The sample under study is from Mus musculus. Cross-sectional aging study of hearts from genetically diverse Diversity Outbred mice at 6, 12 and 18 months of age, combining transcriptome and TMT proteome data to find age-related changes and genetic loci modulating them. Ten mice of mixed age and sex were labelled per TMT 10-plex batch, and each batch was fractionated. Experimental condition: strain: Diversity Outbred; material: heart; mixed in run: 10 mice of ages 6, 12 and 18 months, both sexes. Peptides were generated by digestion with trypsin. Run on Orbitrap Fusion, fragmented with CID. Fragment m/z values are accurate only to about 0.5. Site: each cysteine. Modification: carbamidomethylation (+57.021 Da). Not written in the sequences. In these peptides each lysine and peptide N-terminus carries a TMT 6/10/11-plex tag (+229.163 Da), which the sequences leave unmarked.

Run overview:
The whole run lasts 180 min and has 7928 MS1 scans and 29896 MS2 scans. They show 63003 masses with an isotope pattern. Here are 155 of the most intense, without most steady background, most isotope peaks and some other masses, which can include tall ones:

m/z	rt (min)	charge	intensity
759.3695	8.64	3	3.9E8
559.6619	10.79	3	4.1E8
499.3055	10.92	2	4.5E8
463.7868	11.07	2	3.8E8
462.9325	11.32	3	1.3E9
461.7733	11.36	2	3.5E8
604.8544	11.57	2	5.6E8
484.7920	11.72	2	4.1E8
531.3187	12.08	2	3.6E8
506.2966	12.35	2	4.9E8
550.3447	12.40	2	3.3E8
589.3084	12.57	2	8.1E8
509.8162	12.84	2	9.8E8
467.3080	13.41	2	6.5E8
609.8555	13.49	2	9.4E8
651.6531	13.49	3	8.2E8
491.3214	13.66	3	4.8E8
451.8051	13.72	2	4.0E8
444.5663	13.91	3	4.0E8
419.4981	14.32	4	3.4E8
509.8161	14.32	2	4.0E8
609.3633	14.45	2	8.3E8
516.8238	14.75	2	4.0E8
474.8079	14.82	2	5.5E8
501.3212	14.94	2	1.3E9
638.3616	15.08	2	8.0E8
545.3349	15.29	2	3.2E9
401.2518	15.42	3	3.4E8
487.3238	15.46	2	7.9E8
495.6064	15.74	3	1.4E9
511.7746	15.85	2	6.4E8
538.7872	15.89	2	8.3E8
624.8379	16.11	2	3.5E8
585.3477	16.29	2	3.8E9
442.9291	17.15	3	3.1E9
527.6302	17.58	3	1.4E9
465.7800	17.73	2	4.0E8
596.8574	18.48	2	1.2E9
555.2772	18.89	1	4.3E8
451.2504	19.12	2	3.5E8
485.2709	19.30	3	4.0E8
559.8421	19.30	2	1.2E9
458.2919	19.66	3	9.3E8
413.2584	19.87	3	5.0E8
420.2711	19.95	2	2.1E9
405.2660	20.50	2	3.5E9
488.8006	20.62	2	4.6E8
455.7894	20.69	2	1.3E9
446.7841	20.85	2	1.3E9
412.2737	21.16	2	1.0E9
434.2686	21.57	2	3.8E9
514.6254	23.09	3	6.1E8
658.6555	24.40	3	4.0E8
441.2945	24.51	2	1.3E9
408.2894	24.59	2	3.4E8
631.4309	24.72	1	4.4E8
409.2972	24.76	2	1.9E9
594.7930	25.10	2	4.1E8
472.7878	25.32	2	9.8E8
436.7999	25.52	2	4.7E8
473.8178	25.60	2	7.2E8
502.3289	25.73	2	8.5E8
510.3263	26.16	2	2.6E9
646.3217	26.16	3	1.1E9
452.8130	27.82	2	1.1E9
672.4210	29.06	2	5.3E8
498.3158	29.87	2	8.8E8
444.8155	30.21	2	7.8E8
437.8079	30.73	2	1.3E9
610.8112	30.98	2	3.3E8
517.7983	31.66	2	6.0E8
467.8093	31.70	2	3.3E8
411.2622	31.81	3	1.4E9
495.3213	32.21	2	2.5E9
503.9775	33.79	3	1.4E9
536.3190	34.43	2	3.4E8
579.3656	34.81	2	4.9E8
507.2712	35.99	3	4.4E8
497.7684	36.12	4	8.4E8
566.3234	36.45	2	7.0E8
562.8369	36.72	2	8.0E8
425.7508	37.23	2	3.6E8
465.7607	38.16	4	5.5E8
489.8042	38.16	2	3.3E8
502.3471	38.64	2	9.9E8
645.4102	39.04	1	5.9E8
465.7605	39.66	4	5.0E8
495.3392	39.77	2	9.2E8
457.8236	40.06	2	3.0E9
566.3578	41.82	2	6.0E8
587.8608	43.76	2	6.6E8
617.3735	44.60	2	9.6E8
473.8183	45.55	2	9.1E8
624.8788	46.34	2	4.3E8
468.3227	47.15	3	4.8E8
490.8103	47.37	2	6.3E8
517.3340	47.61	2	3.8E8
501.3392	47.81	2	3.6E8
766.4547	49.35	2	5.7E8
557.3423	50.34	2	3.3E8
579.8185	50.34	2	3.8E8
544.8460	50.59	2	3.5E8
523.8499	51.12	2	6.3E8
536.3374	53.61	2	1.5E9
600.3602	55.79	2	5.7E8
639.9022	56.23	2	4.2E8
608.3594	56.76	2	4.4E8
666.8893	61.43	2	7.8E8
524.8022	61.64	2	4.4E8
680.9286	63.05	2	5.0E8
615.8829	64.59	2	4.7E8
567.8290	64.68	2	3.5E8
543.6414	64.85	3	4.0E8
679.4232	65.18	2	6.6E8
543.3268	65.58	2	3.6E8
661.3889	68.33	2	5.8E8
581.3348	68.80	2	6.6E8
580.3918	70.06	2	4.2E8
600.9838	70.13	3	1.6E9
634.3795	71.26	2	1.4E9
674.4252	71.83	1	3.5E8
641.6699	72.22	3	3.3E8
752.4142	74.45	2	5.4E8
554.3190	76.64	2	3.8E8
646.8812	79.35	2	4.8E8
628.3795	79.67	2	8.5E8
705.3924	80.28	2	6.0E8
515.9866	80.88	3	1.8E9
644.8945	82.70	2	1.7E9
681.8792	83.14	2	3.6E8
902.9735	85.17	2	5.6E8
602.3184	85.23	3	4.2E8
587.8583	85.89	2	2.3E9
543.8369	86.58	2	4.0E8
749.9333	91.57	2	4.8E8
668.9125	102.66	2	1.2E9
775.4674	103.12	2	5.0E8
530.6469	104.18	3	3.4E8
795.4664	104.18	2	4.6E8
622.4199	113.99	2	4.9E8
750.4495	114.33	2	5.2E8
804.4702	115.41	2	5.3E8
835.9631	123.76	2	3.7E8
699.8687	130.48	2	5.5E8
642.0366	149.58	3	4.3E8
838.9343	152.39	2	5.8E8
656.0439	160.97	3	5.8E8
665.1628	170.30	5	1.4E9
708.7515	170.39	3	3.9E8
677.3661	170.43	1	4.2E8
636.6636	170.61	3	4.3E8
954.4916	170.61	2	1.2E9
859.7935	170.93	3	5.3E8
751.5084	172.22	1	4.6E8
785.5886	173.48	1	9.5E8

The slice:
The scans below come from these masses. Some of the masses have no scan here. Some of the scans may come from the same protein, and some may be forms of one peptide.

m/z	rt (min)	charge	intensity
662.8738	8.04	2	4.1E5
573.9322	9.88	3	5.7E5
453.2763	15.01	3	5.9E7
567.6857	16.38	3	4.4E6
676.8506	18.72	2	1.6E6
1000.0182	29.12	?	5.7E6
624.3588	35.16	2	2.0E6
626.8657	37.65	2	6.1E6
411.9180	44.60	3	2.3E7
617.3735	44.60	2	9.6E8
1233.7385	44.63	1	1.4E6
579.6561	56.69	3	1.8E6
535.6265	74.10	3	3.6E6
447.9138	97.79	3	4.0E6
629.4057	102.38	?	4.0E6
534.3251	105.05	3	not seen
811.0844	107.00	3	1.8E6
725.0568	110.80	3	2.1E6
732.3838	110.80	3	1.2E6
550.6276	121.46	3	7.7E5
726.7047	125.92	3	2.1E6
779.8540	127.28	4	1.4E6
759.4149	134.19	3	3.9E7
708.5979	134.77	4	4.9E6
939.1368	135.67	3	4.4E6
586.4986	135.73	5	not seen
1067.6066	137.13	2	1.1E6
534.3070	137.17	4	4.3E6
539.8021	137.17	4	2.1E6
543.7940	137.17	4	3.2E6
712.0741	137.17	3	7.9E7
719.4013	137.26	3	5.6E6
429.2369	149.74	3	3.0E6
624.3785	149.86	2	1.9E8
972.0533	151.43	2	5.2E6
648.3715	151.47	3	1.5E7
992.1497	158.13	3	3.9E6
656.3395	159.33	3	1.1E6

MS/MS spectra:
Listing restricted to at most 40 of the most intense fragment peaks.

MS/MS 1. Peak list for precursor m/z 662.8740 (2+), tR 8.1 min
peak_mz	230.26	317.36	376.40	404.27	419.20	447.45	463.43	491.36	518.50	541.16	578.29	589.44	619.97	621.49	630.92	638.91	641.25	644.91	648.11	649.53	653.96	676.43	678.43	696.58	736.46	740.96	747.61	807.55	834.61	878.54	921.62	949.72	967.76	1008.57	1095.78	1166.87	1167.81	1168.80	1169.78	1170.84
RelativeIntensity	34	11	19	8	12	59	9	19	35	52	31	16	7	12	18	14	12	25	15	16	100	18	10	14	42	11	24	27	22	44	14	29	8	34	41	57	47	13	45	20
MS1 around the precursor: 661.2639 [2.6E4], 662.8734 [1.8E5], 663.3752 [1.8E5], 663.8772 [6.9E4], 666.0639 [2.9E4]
Assigned peaks: 447.45: y2 | 518.50: y3 | 589.44: y4 | 676.43: y5 | 747.61: y6 | 834.61: y7 | 921.62: y8 | 1008.57: y9 | 317.36: b1 | 404.27: b2 | 491.36: b3 | 578.29: b4 | 649.53: b5 | 736.46: b6 | 807.55: b7 | 878.54: b8 | 949.72: b9 | 463.43: a3 | 621.49: a5 | 376.40: y1 or a2 | 653.96: precursor-H2O++
Call: SSSSASAAAK
Conf.: 99%
Source protein: Hydroxyacyl-coenzyme A dehydrogenase, mitochondrial (Hadh, Q61425)

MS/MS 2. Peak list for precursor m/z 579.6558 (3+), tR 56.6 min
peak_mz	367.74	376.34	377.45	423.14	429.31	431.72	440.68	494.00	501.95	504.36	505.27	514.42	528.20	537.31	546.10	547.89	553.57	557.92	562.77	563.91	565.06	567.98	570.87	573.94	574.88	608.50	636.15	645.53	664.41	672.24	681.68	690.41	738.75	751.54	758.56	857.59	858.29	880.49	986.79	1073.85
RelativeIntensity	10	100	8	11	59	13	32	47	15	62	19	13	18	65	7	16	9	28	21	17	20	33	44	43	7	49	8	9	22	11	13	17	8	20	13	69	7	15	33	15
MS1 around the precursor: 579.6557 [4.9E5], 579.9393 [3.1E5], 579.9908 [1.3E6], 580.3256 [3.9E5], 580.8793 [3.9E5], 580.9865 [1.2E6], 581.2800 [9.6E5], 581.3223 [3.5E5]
Assigned peaks: 376.34: y1 | 504.36: y2 | 664.41: y3 | 751.54: y4 | 880.49: y5 | 440.68: y5++ | 758.56: b5 | 857.59: b6 | 429.31: b6++ | 494.00: b7++ | 537.31: b8++ | 681.68: b10++ | 608.50: b9-H2O++ | 645.53: b4 or y9-H2O++ | 573.94: precursor-H2O+++ | 377.45: y1 iso1 | 505.27: y2 iso1
Call: LSSQLVESCQK
Conf.: 99%
Source protein: Dystrophin (Dmd, P11531)

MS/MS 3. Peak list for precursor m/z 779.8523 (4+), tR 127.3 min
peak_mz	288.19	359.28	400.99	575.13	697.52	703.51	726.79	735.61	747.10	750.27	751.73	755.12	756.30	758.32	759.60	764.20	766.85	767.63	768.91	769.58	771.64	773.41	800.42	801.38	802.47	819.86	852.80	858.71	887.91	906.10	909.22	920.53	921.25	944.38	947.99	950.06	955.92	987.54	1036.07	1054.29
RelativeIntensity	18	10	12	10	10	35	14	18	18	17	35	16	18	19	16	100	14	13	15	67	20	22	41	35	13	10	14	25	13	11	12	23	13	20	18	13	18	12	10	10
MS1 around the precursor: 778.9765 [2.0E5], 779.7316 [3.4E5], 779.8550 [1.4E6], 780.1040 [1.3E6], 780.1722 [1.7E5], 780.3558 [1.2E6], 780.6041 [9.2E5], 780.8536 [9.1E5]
Assigned peaks: -
Call: no confident match

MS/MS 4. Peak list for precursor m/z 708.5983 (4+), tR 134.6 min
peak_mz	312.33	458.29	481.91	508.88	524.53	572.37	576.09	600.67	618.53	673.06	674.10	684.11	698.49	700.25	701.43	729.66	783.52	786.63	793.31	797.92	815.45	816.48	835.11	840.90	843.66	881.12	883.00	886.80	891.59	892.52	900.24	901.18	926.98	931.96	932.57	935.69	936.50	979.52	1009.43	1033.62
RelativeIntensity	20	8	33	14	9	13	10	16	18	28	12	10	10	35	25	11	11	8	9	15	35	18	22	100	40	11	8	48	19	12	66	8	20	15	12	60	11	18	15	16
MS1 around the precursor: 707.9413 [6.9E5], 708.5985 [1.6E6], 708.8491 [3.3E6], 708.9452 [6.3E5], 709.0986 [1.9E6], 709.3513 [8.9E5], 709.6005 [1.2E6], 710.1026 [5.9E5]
Assigned peaks: -
Call: no confident match

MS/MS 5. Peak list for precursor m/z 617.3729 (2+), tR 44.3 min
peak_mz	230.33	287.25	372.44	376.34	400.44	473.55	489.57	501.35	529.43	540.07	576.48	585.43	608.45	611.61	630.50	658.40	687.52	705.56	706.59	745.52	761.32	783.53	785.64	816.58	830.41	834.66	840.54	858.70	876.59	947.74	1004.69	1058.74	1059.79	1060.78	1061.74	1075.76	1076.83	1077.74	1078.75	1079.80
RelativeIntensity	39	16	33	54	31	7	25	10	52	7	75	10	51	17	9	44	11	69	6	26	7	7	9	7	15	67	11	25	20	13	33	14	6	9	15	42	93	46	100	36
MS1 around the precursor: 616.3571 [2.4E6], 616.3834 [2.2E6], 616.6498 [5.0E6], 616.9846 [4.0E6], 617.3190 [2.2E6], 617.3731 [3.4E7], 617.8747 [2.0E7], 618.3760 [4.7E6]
Assigned peaks: 376.34: y1 | 489.57: y2 | 576.48: y3 | 705.56: y4 | 834.66: y5 | 947.74: y6 | 287.25: b1 | 400.44: b2 | 529.43: b3 | 658.40: b4 | 745.52: b5 | 858.70: b6 | 687.52: y4-H2O | 816.58: y5-H2O | 840.54: b6-H2O | 372.44: a2 | 501.35: a3 | 630.50: a4 | 608.45: precursor-H2O++ | 706.59: y4 iso1
Call: GIEESLK
Conf.: 99%
Source protein: Hydroxyacyl-coenzyme A dehydrogenase, mitochondrial (Hadh, Q61425)

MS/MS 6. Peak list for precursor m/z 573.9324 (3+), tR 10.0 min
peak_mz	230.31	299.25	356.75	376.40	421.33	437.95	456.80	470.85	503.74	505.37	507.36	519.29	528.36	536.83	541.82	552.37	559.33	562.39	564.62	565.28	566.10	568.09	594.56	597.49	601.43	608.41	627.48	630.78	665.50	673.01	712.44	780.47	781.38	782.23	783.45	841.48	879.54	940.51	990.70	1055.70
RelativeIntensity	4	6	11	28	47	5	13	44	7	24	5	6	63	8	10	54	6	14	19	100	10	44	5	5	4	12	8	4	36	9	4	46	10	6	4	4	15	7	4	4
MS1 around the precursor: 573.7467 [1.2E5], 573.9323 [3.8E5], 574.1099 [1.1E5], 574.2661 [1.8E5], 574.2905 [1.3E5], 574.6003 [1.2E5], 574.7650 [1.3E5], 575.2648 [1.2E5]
Assigned peaks: 376.40: y1 | 505.37: y2 | 665.50: y3 | 780.47: y4 | 879.54: y5 | 562.39: y7++ | 630.78: y8++ | 597.49: b3 | 299.25: b3++ | 712.44: b4 | 356.75: b4++ | 841.48: b5 | 421.33: b5++ | 940.51: b6 | 470.85: b6++ | 1055.70: b7 | 528.36: b7++ | 608.41: b8++ | 673.01: b9++ | 519.29: b7-H2O++ | 568.09: precursor-H2O+++ | 781.38: y4 iso1
Call: DDHDEVDCEK
Conf.: 99%
Source protein: Phosphorylase b kinase regulatory subunit alpha, liver isoform (Phka2, Q8BWJ3)

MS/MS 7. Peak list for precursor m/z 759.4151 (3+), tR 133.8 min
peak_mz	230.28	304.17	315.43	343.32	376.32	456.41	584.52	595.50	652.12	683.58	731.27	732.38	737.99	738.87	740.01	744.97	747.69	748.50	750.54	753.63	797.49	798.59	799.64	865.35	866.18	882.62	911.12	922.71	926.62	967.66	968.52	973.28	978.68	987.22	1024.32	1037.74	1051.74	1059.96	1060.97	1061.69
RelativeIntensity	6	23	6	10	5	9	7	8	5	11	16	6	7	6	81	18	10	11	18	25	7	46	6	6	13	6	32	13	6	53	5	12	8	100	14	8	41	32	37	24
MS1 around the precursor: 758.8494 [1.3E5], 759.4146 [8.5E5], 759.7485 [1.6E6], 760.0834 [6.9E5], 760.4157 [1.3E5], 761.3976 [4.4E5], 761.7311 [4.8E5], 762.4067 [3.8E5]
Assigned peaks: -
Call: not identified

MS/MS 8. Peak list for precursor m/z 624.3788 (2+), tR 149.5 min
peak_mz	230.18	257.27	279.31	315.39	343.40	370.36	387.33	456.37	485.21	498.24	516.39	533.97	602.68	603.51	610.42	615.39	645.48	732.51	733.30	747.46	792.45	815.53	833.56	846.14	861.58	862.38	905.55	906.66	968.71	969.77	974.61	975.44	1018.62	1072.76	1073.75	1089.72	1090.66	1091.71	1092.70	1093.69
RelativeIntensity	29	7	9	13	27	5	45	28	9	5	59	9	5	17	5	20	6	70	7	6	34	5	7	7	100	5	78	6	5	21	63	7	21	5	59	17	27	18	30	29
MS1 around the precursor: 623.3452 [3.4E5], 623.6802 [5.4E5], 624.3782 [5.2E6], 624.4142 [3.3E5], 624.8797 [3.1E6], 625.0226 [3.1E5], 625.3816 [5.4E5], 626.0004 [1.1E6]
Assigned peaks: 387.33: y3 | 516.39: y4 | 645.48: y5 | 792.45: y6 | 905.55: y7 | 343.40: b1 | 456.37: b2 | 603.51: b3 | 732.51: b4 | 861.58: b5 | 974.61: b6 | 1073.75: b7 | 257.27: y2-NH3 | 370.36: y3-NH3 | 498.24: y4-H2O | 315.39: a1 | 833.56: a5 | 615.39: precursor-H2O++ | 906.66: y7 iso1 | 975.44: b6 iso1
Call: LLFEELVR
Conf.: 99%
Source protein: a variant or close relative of Pyruvate kinase PKM (Pkm, P52480)

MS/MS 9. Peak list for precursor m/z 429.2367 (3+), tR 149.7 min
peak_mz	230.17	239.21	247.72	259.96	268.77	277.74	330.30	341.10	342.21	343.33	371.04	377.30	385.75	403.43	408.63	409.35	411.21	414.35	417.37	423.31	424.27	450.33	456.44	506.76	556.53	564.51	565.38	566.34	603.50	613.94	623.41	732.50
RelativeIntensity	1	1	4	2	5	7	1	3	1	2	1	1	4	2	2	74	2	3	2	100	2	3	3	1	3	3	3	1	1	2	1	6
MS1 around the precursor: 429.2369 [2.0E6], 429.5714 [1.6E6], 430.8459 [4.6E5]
Assigned peaks: 277.74: y4++ | 456.44: b2 | 732.50: b4 | 450.33: b5++ | 556.53: b7++ | 268.77: y4-H2O++ | 423.31: precursor-H2O+++
Call: LLFEELVR, carrying a calcium ion in place of two protons (+37.947 Da) at an undetermined site
Conf.: 35%
Source protein: a variant or close relative of Pyruvate kinase PKM (Pkm, P52480), if the peptide is right

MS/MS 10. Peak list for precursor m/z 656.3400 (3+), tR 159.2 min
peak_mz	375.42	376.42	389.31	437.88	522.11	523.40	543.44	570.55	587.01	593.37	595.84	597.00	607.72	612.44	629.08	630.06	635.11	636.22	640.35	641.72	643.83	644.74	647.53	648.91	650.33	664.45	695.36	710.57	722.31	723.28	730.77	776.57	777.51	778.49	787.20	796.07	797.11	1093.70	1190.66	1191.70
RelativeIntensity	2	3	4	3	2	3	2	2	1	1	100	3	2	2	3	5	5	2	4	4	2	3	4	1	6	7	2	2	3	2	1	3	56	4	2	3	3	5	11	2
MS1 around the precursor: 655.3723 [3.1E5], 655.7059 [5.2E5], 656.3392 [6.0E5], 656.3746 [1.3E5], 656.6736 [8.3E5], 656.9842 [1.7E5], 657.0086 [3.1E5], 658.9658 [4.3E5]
Assigned peaks: 1093.70: y9 | 1190.66: y10 | 595.84: y10++ | 664.45: b4 | 777.51: b5 | 778.49: b5 iso1 | 1191.70: y10 iso1
Call: SISFIPPDGEFELMR
Conf.: 80%
Source protein: AP-2 complex subunit mu (Ap2m1, P84091), if the peptide is right

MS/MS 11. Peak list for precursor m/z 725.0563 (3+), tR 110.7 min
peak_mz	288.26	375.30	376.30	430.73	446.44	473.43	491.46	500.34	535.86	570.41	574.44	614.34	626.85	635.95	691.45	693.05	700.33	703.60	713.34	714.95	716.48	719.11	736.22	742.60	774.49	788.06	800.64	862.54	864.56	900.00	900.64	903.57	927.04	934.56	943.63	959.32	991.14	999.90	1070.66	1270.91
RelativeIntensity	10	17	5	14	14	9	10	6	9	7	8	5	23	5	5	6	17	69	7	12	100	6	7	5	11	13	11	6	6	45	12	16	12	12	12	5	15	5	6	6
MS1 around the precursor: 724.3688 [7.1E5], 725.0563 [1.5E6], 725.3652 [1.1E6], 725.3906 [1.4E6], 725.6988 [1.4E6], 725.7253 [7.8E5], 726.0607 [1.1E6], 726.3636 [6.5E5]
Assigned peaks: 288.26: y2 | 375.30: y3 | 446.44: y4 | 574.44: y5 | 703.60: y6 | 774.49: y7 | 903.57: y8 | 716.48: y14++ | 614.34: b4 | 742.60: b5 | 1070.66: b9 | 535.86: b9++ | 1270.91: b11 | 700.33: b12++ | 736.22: b13++ | 800.64: b14++ | 864.56: b15++ | 900.00: b16++ | 943.63: b17++ | 570.41: b10-H2O++ | 691.45: b12-H2O++ | 934.56: b17-H2O++ | 991.14: b18-H2O++ | 473.43: a3 | 376.30: y3 iso1
Call: EAAIQGSLASLEAEQASIR
Conf.: 99%
Source protein: FYVE and coiled-coil domain-containing protein 1 (Fyco1, Q8VDC1)

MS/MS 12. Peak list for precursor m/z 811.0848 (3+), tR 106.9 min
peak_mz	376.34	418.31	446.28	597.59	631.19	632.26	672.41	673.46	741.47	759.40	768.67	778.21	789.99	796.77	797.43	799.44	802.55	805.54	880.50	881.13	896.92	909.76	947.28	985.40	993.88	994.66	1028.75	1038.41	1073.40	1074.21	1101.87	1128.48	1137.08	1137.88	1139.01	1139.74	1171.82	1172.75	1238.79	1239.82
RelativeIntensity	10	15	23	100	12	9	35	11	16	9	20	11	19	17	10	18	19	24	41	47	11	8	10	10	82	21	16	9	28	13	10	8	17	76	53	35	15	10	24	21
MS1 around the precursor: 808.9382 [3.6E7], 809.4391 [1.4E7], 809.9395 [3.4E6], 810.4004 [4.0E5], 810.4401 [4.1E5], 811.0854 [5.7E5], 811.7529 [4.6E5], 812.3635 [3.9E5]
Assigned peaks: 376.34: y1 | 1171.82: y7 | 880.50: y12++ | 993.88: y14++ | 446.28: b2 | 672.41: b4 | 631.19: b9++ | 768.67: b11++ | 947.28: b14++ | 1028.75: b15++ | 418.31: a2 | 741.47: a5 | 805.54: precursor-H2O+++ | 673.46: b4 iso1 | 1172.75: y7 iso1
Call: SEPEPQILDFQTQQYK with a sodium ion in place of a proton (+21.982 Da); the site is not settled
Conf.: 30%
Source protein: Peroxisomal acyl-coenzyme A oxidase 1 (Acox1, Q9R0H0), if the peptide is right

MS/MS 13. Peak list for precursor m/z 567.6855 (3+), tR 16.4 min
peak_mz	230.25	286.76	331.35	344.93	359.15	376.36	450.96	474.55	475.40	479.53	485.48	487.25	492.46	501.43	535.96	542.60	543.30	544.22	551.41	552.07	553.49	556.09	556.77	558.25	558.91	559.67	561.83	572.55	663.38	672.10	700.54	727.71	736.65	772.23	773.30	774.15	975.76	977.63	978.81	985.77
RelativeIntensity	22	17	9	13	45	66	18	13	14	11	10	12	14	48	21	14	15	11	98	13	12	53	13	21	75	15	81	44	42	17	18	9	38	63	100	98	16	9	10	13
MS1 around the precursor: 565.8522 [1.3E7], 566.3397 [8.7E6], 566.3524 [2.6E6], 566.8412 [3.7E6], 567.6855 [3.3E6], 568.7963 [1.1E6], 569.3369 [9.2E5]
Assigned peaks: 376.36: y1 | 475.40: y2 | 572.55: y3 | 286.76: y3++ | 700.54: y4 | 985.77: y7 | 672.10: y8++ | 450.96: b4++ | 501.43: b5++ | 663.38: b8++ | 492.46: b5-H2O++ | 331.35: a1 | 359.15: b1 or b2++ | 561.83: precursor-H2O+++
Call: EKPSTQPVK
Conf.: 99%
Source protein: Dystrophin (Dmd, P11531)

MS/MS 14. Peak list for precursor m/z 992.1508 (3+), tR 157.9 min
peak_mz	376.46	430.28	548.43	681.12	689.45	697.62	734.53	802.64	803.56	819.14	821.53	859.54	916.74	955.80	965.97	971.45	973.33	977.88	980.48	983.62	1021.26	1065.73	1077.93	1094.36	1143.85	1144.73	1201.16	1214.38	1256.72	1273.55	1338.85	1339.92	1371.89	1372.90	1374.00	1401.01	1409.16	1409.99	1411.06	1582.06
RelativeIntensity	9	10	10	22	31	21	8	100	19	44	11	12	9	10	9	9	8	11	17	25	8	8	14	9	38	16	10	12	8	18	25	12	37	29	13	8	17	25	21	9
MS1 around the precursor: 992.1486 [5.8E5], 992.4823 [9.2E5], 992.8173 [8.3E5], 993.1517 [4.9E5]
Assigned peaks: 376.46: y1 | 548.43: y3 | 734.53: y5 | 821.53: y6 | 1065.73: y8 | 1338.85: y10 | 802.64: y13++ | 916.74: y15++ | 965.97: y16++ | 1094.36: y19++ | 1143.85: y20++ | 1201.16: y21++ | 1273.55: y23++ | 430.28: b2 | 689.45: b5 | 859.54: b7 | 1256.72: b11 | 1371.89: b12 | 819.14: b15++ | 955.80: b17++ | 1021.26: b18++ | 1077.93: b19++ | 1214.38: b22++ | 1339.92: y10 iso1 | 1372.90: b12 iso1
Call: AEGSDVANAVLDGADCIMLSGETAK and a sodium ion in place of a proton (+21.982 Da), position not fixed by the fragments
Conf.: 90%
Source protein: Pyruvate kinase PKM (Pkm, P52480)

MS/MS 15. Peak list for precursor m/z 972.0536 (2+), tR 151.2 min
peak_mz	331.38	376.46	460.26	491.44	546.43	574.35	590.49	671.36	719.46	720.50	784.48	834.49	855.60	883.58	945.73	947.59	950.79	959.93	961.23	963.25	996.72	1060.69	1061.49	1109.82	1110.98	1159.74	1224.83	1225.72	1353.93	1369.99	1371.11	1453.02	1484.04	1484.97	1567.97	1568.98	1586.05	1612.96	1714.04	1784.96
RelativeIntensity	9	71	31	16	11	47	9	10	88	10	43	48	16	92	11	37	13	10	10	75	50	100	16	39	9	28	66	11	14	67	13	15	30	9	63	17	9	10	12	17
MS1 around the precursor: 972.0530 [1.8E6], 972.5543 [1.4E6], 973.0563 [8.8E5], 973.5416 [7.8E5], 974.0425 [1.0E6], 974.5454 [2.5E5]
Assigned peaks: 376.46: y1 | 491.44: y2 | 590.49: y3 | 719.46: y4 | 834.49: y5 | 947.59: y6 | 1060.69: y7 | 1159.74: y8 | 1369.99: y10 | 1484.04: y11 | 1612.96: y12 | 331.38: b1 | 460.26: b2 | 574.35: b3 | 671.36: b4 | 784.48: b5 | 883.58: b6 | 996.72: b7 | 1109.82: b8 | 1224.83: b9 | 1353.93: b10 | 1453.02: b11 | 1567.97: b12 | 546.43: a3 | 855.60: a6 | 963.25: precursor-H2O++ | 720.50: y4 iso1 | 1110.98: b8 iso1 | 1225.72: b9 iso1 | 1371.11: y10 iso1 | 1484.97: y11 iso1 | 1568.98: b12 iso1
Call: TENPLVLIDEVDK
Conf.: 99%
Source protein: Lon protease homolog, mitochondrial (Lonp1, Q8CGK3)

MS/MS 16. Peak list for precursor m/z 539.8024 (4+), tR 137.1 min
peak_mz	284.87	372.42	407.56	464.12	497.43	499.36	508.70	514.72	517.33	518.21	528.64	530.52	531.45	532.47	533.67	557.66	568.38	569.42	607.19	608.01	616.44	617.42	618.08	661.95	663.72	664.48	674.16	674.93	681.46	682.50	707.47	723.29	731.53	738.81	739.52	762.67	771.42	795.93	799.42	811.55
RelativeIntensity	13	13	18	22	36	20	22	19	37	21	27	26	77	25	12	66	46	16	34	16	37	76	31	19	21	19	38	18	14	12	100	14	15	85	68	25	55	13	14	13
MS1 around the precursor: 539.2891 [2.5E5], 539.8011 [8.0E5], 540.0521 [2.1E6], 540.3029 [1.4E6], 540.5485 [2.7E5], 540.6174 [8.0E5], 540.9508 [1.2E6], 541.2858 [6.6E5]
Assigned peaks: 497.43: y4 | 568.38: y5 | 284.87: y5++ | 681.46: y6 | 557.66: y10++ | 607.19: y11++ | 663.72: y12++ | 517.33: b3 | 616.44: b4 | 738.81: b12++ | 499.36: b3-H2O | 569.42: y5 iso1
Call: ISSVQSIVPALEIANAHR, carrying a sodium ion in place of a proton (+21.982 Da) at an undetermined site
Conf.: 90%
Source protein: 60 kDa heat shock protein, mitochondrial (Hspd1, P63038)

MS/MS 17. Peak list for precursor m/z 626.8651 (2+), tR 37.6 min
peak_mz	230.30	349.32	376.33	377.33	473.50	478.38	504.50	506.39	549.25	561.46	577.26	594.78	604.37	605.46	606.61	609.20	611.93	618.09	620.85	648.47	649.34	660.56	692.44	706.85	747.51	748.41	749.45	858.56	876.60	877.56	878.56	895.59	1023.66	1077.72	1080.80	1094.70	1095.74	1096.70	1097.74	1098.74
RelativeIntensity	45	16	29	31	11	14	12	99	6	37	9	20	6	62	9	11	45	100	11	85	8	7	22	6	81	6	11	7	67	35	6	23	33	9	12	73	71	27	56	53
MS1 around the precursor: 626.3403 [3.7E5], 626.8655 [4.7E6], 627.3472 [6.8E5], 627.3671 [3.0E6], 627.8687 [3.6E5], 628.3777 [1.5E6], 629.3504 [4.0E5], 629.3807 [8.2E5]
Assigned peaks: 376.33: y1 | 504.50: y2 | 561.46: y3 | 648.47: y4 | 747.51: y5 | 876.60: y6 | 377.33: b1 | 506.39: b2 | 605.46: b3 | 692.44: b4 | 749.45: b5 | 858.56: y6-H2O | 349.32: a1 | 478.38: a2 | 618.09: precursor-H2O++ | 606.61: b3 iso1 | 649.34: y4 iso1 | 748.41: y5 iso1
Call: FEVSGQK
Conf.: 99%
Source protein: 1-acyl-sn-glycerol-3-phosphate acyltransferase beta (Agpat2, Q8K3K7)

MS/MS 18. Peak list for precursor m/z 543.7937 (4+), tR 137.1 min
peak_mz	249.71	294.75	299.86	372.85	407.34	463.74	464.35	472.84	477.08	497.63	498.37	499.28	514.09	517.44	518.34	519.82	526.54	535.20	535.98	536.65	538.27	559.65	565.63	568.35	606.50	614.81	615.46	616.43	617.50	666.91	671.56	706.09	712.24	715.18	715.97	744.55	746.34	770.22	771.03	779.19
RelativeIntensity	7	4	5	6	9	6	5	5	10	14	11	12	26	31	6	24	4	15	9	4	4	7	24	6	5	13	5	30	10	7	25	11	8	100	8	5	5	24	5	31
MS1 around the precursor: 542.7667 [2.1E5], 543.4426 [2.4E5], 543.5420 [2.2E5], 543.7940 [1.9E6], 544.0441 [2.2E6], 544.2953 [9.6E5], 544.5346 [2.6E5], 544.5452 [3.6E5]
Assigned peaks: 568.35: y5 | 565.63: y10++ | 614.81: y11++ | 671.56: y12++ | 715.18: y13++ | 477.08: y13+++ | 779.19: y14++ | 519.82: y14+++ | 517.44: b3 | 616.43: b4 | 744.55: b5 | 706.09: y13-H2O++ | 770.22: y14-H2O++ | 499.28: b3-H2O | 518.34: b3 iso1 | 617.50: b4 iso1
Call: ISSVQSIVPALEIANAHR with a calcium ion in place of two protons (+37.947 Da); the site is not settled
Conf.: 40%
Source protein: 60 kDa heat shock protein, mitochondrial (Hspd1, P63038), if the peptide is right

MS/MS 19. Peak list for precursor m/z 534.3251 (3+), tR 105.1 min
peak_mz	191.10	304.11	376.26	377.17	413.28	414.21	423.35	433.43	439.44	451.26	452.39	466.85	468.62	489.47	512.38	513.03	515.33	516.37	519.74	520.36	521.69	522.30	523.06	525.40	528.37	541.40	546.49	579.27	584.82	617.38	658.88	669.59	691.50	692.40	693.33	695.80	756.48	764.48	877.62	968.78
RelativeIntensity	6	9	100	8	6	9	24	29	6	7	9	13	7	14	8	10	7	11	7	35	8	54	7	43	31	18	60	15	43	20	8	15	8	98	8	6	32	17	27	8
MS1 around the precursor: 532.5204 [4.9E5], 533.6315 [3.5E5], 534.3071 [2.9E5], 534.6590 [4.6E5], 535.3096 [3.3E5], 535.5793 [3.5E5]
Assigned peaks: 376.26: y1 | 433.43: y2 | 520.36: y3 | 423.35: y6++ | 466.85: y7++ | 516.37: y8++ | 669.59: b4 | 756.48: b5 | 968.78: b7 | 541.40: b8++ | 584.82: b9++ | 439.44: b2-H2O | 528.37: precursor-H2O+++ | 377.17: y1 iso1
Call: LNIVSPDLSGK
Conf.: 99%
Source protein: Endoglin (Eng, Q63961)

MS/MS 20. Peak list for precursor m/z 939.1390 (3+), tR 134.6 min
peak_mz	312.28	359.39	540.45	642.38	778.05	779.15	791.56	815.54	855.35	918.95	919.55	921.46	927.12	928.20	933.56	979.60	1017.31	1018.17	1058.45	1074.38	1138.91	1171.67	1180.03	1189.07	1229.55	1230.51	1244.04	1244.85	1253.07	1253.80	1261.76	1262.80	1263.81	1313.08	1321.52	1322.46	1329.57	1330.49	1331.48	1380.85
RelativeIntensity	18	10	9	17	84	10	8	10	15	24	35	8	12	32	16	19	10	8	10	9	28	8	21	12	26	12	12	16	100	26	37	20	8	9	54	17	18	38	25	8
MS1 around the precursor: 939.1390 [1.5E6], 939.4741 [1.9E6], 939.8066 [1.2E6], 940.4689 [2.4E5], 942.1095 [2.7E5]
Assigned peaks: -
Call: no confident match

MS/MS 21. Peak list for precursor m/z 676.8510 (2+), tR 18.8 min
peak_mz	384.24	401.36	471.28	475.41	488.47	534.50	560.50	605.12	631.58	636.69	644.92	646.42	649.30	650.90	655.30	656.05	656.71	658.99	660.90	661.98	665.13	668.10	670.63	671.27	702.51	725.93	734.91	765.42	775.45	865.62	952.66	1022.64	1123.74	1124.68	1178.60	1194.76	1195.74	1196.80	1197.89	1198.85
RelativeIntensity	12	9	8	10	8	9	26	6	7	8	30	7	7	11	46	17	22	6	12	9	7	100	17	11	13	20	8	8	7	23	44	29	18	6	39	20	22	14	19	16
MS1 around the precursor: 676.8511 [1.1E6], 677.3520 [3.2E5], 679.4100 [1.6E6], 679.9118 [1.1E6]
Assigned peaks: 401.36: y3 | 488.47: y4 | 765.42: y6 | 1022.64: y9 | 475.41: b3 | 702.51: b5 | 865.62: b6 | 952.66: b7 | 1178.60: b9 | 384.24: y3-NH3 | 471.28: y4-NH3 | 560.50: a4 | 668.10: precursor-H2O++
Call: TGSLNYSPER
Conf.: 99%
Source protein: Sodium channel protein type 7 subunit alpha (Scn7a, B1AYL1)

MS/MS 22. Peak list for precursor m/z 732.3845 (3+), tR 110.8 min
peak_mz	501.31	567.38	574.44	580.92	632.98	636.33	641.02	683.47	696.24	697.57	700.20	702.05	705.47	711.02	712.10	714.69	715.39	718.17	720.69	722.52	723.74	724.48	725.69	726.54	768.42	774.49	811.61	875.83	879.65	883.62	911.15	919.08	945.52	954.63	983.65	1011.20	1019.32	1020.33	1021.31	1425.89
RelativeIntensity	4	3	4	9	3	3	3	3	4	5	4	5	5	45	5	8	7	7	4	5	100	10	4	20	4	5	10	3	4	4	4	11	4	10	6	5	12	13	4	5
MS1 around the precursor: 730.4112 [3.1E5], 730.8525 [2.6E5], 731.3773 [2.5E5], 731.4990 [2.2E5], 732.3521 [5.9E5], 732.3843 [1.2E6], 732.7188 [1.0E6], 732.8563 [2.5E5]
Assigned peaks: 574.44: y5 | 774.49: y7 | 883.62: y17++ | 919.08: y18++ | 501.31: b3 | 711.02: b12++ | 811.61: b14++ | 911.15: b16++ | 954.63: b17++ | 1011.20: b18++ | 724.48: b5-H2O | 945.52: b17-H2O++ | 726.54: precursor-H2O+++
Call: EAAIQGSLASLEAEQASIR and a sodium ion in place of a proton (+21.982 Da), position not fixed by the fragments
Conf.: 40%
Source protein: FYVE and coiled-coil domain-containing protein 1 (Fyco1, Q8VDC1), if the peptide is right

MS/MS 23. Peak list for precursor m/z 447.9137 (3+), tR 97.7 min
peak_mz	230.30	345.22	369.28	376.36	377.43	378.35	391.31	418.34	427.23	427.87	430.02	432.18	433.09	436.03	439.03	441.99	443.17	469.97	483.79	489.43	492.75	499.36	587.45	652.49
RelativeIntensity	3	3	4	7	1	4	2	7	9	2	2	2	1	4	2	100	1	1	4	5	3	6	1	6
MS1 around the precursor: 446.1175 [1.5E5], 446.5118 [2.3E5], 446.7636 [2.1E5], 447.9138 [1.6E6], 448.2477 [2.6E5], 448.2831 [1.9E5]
Assigned peaks: 376.36: y1 | 489.43: y2 | 652.49: y3 | 499.36: y6++ | 345.22: b1 | 432.18: b2 | 427.23: b5++ | 483.79: b6++ | 418.34: b5-H2O++ | 441.99: precursor-H2O+++ | 377.43: y1 iso1
Call: DSEEYIK
Conf.: 99%
Source protein: Adenylate kinase 8 (Ak8, Q32M07)

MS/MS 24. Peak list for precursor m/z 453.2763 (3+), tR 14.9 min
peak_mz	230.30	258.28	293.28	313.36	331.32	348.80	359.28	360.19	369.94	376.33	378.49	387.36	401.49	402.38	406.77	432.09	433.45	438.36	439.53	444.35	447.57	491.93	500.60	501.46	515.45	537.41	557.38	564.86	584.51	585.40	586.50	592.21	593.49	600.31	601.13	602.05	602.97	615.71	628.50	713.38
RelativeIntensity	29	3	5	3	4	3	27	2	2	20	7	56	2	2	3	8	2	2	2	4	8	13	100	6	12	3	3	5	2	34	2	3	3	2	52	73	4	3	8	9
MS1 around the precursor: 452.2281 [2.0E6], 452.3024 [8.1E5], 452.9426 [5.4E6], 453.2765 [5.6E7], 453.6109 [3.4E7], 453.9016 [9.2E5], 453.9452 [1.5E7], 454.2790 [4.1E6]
Assigned peaks: 376.33: y1 | 500.60: y7++ | 359.28: b1 | 515.45: b2 | 491.93: b7++ | 585.40: y3-NH3 | 331.32: a1 | 447.57: precursor-H2O+++ | 360.19: b1 iso1
Call: ERAGLEPK
Conf.: 70%
Source protein: Centrosomal protein of 290 kDa (Cep290, Q6A078), if the peptide is right

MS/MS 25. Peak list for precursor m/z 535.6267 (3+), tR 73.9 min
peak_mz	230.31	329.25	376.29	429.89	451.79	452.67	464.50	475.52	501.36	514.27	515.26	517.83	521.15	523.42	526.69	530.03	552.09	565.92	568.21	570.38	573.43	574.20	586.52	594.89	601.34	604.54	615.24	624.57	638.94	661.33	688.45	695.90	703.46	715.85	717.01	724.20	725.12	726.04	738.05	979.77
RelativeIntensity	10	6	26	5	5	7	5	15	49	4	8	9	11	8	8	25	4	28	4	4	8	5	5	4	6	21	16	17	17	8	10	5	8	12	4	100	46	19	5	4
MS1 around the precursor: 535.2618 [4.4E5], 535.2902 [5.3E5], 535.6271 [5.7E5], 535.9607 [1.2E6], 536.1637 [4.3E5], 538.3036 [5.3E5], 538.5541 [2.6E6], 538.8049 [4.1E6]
Assigned peaks: 376.29: y1 | 475.52: y2 | 604.54: y3 | 638.94: y8++ | 329.25: b1 | 573.43: b3 | 501.36: b6++ | 565.92: b7++ | 615.24: b8++ | 586.52: y3-H2O | 530.03: precursor-H2O+++
Call: VMIYQDEVK, carrying a sodium ion in place of a proton (+21.982 Da) at an undetermined site
Conf.: 90%
Source protein: Caveolae-associated protein 1 (Cavin1, O54724)

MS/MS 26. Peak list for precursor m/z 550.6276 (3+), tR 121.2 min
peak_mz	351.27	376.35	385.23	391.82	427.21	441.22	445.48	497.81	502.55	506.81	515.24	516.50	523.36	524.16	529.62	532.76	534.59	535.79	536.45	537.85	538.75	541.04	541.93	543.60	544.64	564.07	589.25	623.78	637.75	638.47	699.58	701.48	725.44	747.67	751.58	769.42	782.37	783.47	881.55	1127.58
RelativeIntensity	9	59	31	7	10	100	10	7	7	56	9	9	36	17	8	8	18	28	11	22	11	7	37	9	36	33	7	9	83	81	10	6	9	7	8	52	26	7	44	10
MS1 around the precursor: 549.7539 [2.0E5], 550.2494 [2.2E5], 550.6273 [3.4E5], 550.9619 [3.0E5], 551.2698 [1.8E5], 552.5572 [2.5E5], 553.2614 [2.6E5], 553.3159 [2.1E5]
Assigned peaks: 376.35: y1 | 523.36: y2 | 638.47: y3 | 769.42: y4 | 385.23: y4++ | 725.44: b4 | 782.37: b5 | 391.82: b5++ | 881.55: b6 | 441.22: b6++ | 506.81: b7++ | 1127.58: b8 | 564.07: b8++ | 637.75: b9++ | 751.58: y4-H2O | 497.81: b7-H2O++ | 544.64: precursor-H2O+++ | 783.47: b5 iso1
Call: YGFQGVMDFK
Conf.: 99%
Source protein: Phytanoyl-CoA dioxygenase, peroxisomal (Phyh, O35386)

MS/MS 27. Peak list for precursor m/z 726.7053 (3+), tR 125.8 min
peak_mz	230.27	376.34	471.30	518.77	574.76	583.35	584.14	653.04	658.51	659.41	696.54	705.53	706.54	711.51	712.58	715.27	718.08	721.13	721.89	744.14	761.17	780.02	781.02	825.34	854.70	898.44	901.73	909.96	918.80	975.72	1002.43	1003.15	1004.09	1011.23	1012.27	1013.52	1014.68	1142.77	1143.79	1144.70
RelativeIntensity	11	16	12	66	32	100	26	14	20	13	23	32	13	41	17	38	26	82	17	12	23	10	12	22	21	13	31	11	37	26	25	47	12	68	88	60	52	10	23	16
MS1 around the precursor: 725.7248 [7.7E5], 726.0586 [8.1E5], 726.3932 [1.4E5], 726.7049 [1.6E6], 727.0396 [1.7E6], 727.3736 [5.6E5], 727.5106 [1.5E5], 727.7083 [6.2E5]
Assigned peaks: 658.51: y5 | 583.35: y9++ | 854.70: y13++ | 918.80: y14++ | 471.30: b2 | 1013.52: b6 | 696.54: b9++ | 761.17: b10++ | 825.34: b11++ | 1002.43: b14++ | 721.13: precursor-H2O+++
Call: IQIQWDEVQEQLQNR plus a sodium ion in place of a proton (+21.982 Da), site not determined
Conf.: 90%
Source protein: Dystrophin (Dmd, P11531)

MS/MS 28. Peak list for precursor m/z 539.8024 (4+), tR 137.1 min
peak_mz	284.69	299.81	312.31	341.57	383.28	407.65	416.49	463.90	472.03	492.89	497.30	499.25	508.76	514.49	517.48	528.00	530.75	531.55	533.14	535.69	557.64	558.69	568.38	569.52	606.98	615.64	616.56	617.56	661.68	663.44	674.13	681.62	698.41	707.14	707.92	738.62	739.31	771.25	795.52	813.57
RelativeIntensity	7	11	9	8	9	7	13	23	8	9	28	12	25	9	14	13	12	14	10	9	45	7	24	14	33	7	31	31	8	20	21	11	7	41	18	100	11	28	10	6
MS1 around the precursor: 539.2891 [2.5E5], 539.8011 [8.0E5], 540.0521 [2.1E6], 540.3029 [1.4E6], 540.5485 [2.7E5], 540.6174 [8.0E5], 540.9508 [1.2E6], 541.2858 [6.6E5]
Same precursor as scan 16 and at about the same time. Shared peaks include that scan's b3, b4, b12++, y4, y5, y5++, y6 and y10++.
Assigned peaks: 312.31: y2 | 383.28: y3 | 497.30: y4 | 568.38: y5 | 284.69: y5++ | 681.62: y6 | 341.57: y6++ | 557.64: y10++ | 707.14: y13++ | 472.03: y13+++ | 771.25: y14++ | 517.48: b3 | 616.56: b4 | 738.62: b12++ | 813.57: b6-H2O | 535.69: precursor-H2O++++
Call: ISSVQSIVPALEIANAHR, carrying a sodium ion in place of a proton (+21.982 Da) at an undetermined site
Conf.: 90%
Source protein: 60 kDa heat shock protein, mitochondrial (Hspd1, P63038)

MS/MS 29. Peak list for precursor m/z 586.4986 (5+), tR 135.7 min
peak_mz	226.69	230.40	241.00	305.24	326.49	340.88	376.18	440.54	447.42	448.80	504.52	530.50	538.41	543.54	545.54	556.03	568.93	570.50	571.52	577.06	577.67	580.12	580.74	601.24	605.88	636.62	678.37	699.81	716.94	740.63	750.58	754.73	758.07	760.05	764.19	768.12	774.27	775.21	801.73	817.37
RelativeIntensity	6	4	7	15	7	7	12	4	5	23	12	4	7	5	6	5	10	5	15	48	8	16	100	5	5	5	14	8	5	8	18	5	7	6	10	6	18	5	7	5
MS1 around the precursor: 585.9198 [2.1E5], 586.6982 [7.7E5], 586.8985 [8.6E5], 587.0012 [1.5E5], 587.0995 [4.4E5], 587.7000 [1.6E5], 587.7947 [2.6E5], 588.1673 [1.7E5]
Assigned peaks: -
Call: no reliable match

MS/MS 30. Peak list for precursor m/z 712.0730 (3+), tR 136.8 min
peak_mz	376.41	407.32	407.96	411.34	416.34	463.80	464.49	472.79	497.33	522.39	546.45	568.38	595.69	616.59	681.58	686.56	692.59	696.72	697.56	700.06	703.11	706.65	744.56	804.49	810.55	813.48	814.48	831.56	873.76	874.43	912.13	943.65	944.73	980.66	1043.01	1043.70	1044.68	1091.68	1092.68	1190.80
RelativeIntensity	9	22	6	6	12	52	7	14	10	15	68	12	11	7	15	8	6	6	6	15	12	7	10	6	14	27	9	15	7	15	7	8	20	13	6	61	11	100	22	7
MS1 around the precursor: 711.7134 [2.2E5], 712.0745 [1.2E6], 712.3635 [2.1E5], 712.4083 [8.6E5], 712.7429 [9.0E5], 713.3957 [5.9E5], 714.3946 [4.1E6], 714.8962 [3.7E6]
Against scan 16, this peptide measures about 21.98 Da lighter. The peaks in common include scan 16's b4, y4, y5 and y6. Moved by the same mass, divided by the ion's charge: scan 16's y10++ to 546.45.
Assigned peaks: 497.33: y4 | 568.38: y5 | 681.58: y6 | 810.55: y7 | 1091.68: y10 | 546.45: y10++ | 1190.80: y11 | 464.49: y13+++ | 616.59: b4 | 744.56: b5 | 831.56: b6 | 416.34: b6++ | 944.73: b7 | 1043.70: b8 | 522.39: b8++ | 912.13: b16++ | 980.66: b17++ | 813.48: b6-H2O | 1044.68: b8 iso1 | 1092.68: y10 iso1
Call: ISSVQSIVPALEIANAHR
Conf.: 99%
Source protein: 60 kDa heat shock protein, mitochondrial (Hspd1, P63038)

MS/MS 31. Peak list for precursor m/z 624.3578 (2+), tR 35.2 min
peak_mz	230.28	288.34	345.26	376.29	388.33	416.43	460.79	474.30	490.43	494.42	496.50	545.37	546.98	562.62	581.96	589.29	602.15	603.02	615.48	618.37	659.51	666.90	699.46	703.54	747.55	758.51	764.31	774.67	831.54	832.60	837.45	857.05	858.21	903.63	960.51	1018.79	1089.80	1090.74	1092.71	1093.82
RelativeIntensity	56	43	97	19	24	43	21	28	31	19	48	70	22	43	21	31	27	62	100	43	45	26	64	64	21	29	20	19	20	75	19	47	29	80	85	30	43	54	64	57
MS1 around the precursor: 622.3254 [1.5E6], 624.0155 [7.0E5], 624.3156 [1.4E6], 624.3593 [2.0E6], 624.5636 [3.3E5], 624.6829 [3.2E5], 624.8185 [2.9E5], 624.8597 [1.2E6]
Assigned peaks: 376.29: y1 | 490.43: y2 | 703.54: y5 | 832.60: y6 | 416.43: b1 | 545.37: b2 | 659.51: b4 | 758.51: b5 | 388.33: a1 | 615.48: precursor-H2O++
Call: WEGGVNK
Conf.: 99%
Source protein: Phytanoyl-CoA dioxygenase, peroxisomal (Phyh, O35386)

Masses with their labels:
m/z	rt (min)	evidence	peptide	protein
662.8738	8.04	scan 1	SSSSASAAAK	Hadh
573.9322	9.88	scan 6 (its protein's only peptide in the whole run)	DDHDEVDCEK	Phka2 (rests on one peptide)
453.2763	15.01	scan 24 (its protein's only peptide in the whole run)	ERAGLEPK (uncertain)	Cep290, if the peptide is right (rests on one peptide)
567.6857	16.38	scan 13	EKPSTQPVK	Dmd
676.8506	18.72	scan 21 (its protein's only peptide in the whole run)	TGSLNYSPER	Scn7a (rests on one peptide)
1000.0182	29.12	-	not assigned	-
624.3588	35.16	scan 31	WEGGVNK	Phyh
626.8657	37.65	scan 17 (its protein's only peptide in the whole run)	FEVSGQK	Agpat2 (rests on one peptide)
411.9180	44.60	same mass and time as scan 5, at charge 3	GIEESLK	Hadh
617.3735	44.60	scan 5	GIEESLK	Hadh
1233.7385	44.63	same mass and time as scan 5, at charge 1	GIEESLK	Hadh
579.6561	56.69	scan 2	LSSQLVESCQK	Dmd
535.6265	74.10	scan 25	VMIYQDEVK plus a sodium ion in place of a proton (+21.982 Da), site not determined	Cavin1
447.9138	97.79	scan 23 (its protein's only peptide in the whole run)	DSEEYIK	Ak8 (rests on one peptide)
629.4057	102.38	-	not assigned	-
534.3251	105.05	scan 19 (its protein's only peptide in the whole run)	LNIVSPDLSGK	Eng (rests on one peptide)
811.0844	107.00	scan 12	SEPEPQILDFQTQQYK plus a sodium ion in place of a proton (+21.982 Da), site not determined (only a guess)	Acox1, if the peptide is right
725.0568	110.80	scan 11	EAAIQGSLASLEAEQASIR	Fyco1
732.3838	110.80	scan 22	EAAIQGSLASLEAEQASIR with a sodium ion in place of a proton (+21.982 Da) (unlocalised) (only a guess)	Fyco1, if the peptide is right
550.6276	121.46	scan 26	YGFQGVMDFK	Phyh
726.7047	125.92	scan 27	IQIQWDEVQEQLQNR, carrying a sodium ion in place of a proton (+21.982 Da) at an undetermined site	Dmd
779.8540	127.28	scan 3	not assigned	-
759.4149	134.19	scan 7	not assigned	-
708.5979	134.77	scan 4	not assigned	-
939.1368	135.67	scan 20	not assigned	-
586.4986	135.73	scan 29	not assigned	-
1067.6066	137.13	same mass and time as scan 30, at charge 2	ISSVQSIVPALEIANAHR	Hspd1
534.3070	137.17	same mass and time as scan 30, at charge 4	ISSVQSIVPALEIANAHR	Hspd1
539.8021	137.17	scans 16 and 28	ISSVQSIVPALEIANAHR with a sodium ion in place of a proton (+21.982 Da); the site is not settled	Hspd1
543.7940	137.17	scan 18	ISSVQSIVPALEIANAHR with a calcium ion in place of two protons (+37.947 Da) (unlocalised) (only a guess)	Hspd1, if the peptide is right
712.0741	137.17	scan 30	ISSVQSIVPALEIANAHR	Hspd1
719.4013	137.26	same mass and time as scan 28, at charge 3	ISSVQSIVPALEIANAHR + a sodium ion in place of a proton (+21.982 Da) (site open)	Hspd1
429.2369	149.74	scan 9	LLFEELVR with a calcium ion in place of two protons (+37.947 Da); the site is not settled (only a guess)	a variant or close relative of Pkm, if the peptide is right
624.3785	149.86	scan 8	LLFEELVR	a variant or close relative of Pkm
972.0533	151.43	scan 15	TENPLVLIDEVDK	Lonp1
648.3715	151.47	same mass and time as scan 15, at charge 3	TENPLVLIDEVDK	Lonp1
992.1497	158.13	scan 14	AEGSDVANAVLDGADCIMLSGETAK, carrying a sodium ion in place of a proton (+21.982 Da) at an undetermined site	Pkm
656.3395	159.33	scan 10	SISFIPPDGEFELMR (uncertain)	Ap2m1, if the peptide is right

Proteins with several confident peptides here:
- Scans 1 and 5: 2 peptides of Hydroxyacyl-coenzyme A dehydrogenase, mitochondrial (Hadh, Q61425). These scans cover residues 14-23 and 69-75 of its 314 residues.
- Scans 2, 13 and 27: 3 peptides of Dystrophin (Dmd, P11531). These scans cover residues 1034-1044, 2385-2393 and 2550-2564 of its 3678 residues.
- Scans 8 and 14: 2 peptides of Pyruvate kinase PKM (Pkm, P52480) or of its close relatives. Scan 9 may belong here too.
- Scans 26 and 31: 2 peptides of Phytanoyl-CoA dioxygenase, peroxisomal (Phyh, O35386). These scans cover residues 225-231 and 312-321 of its 338 residues.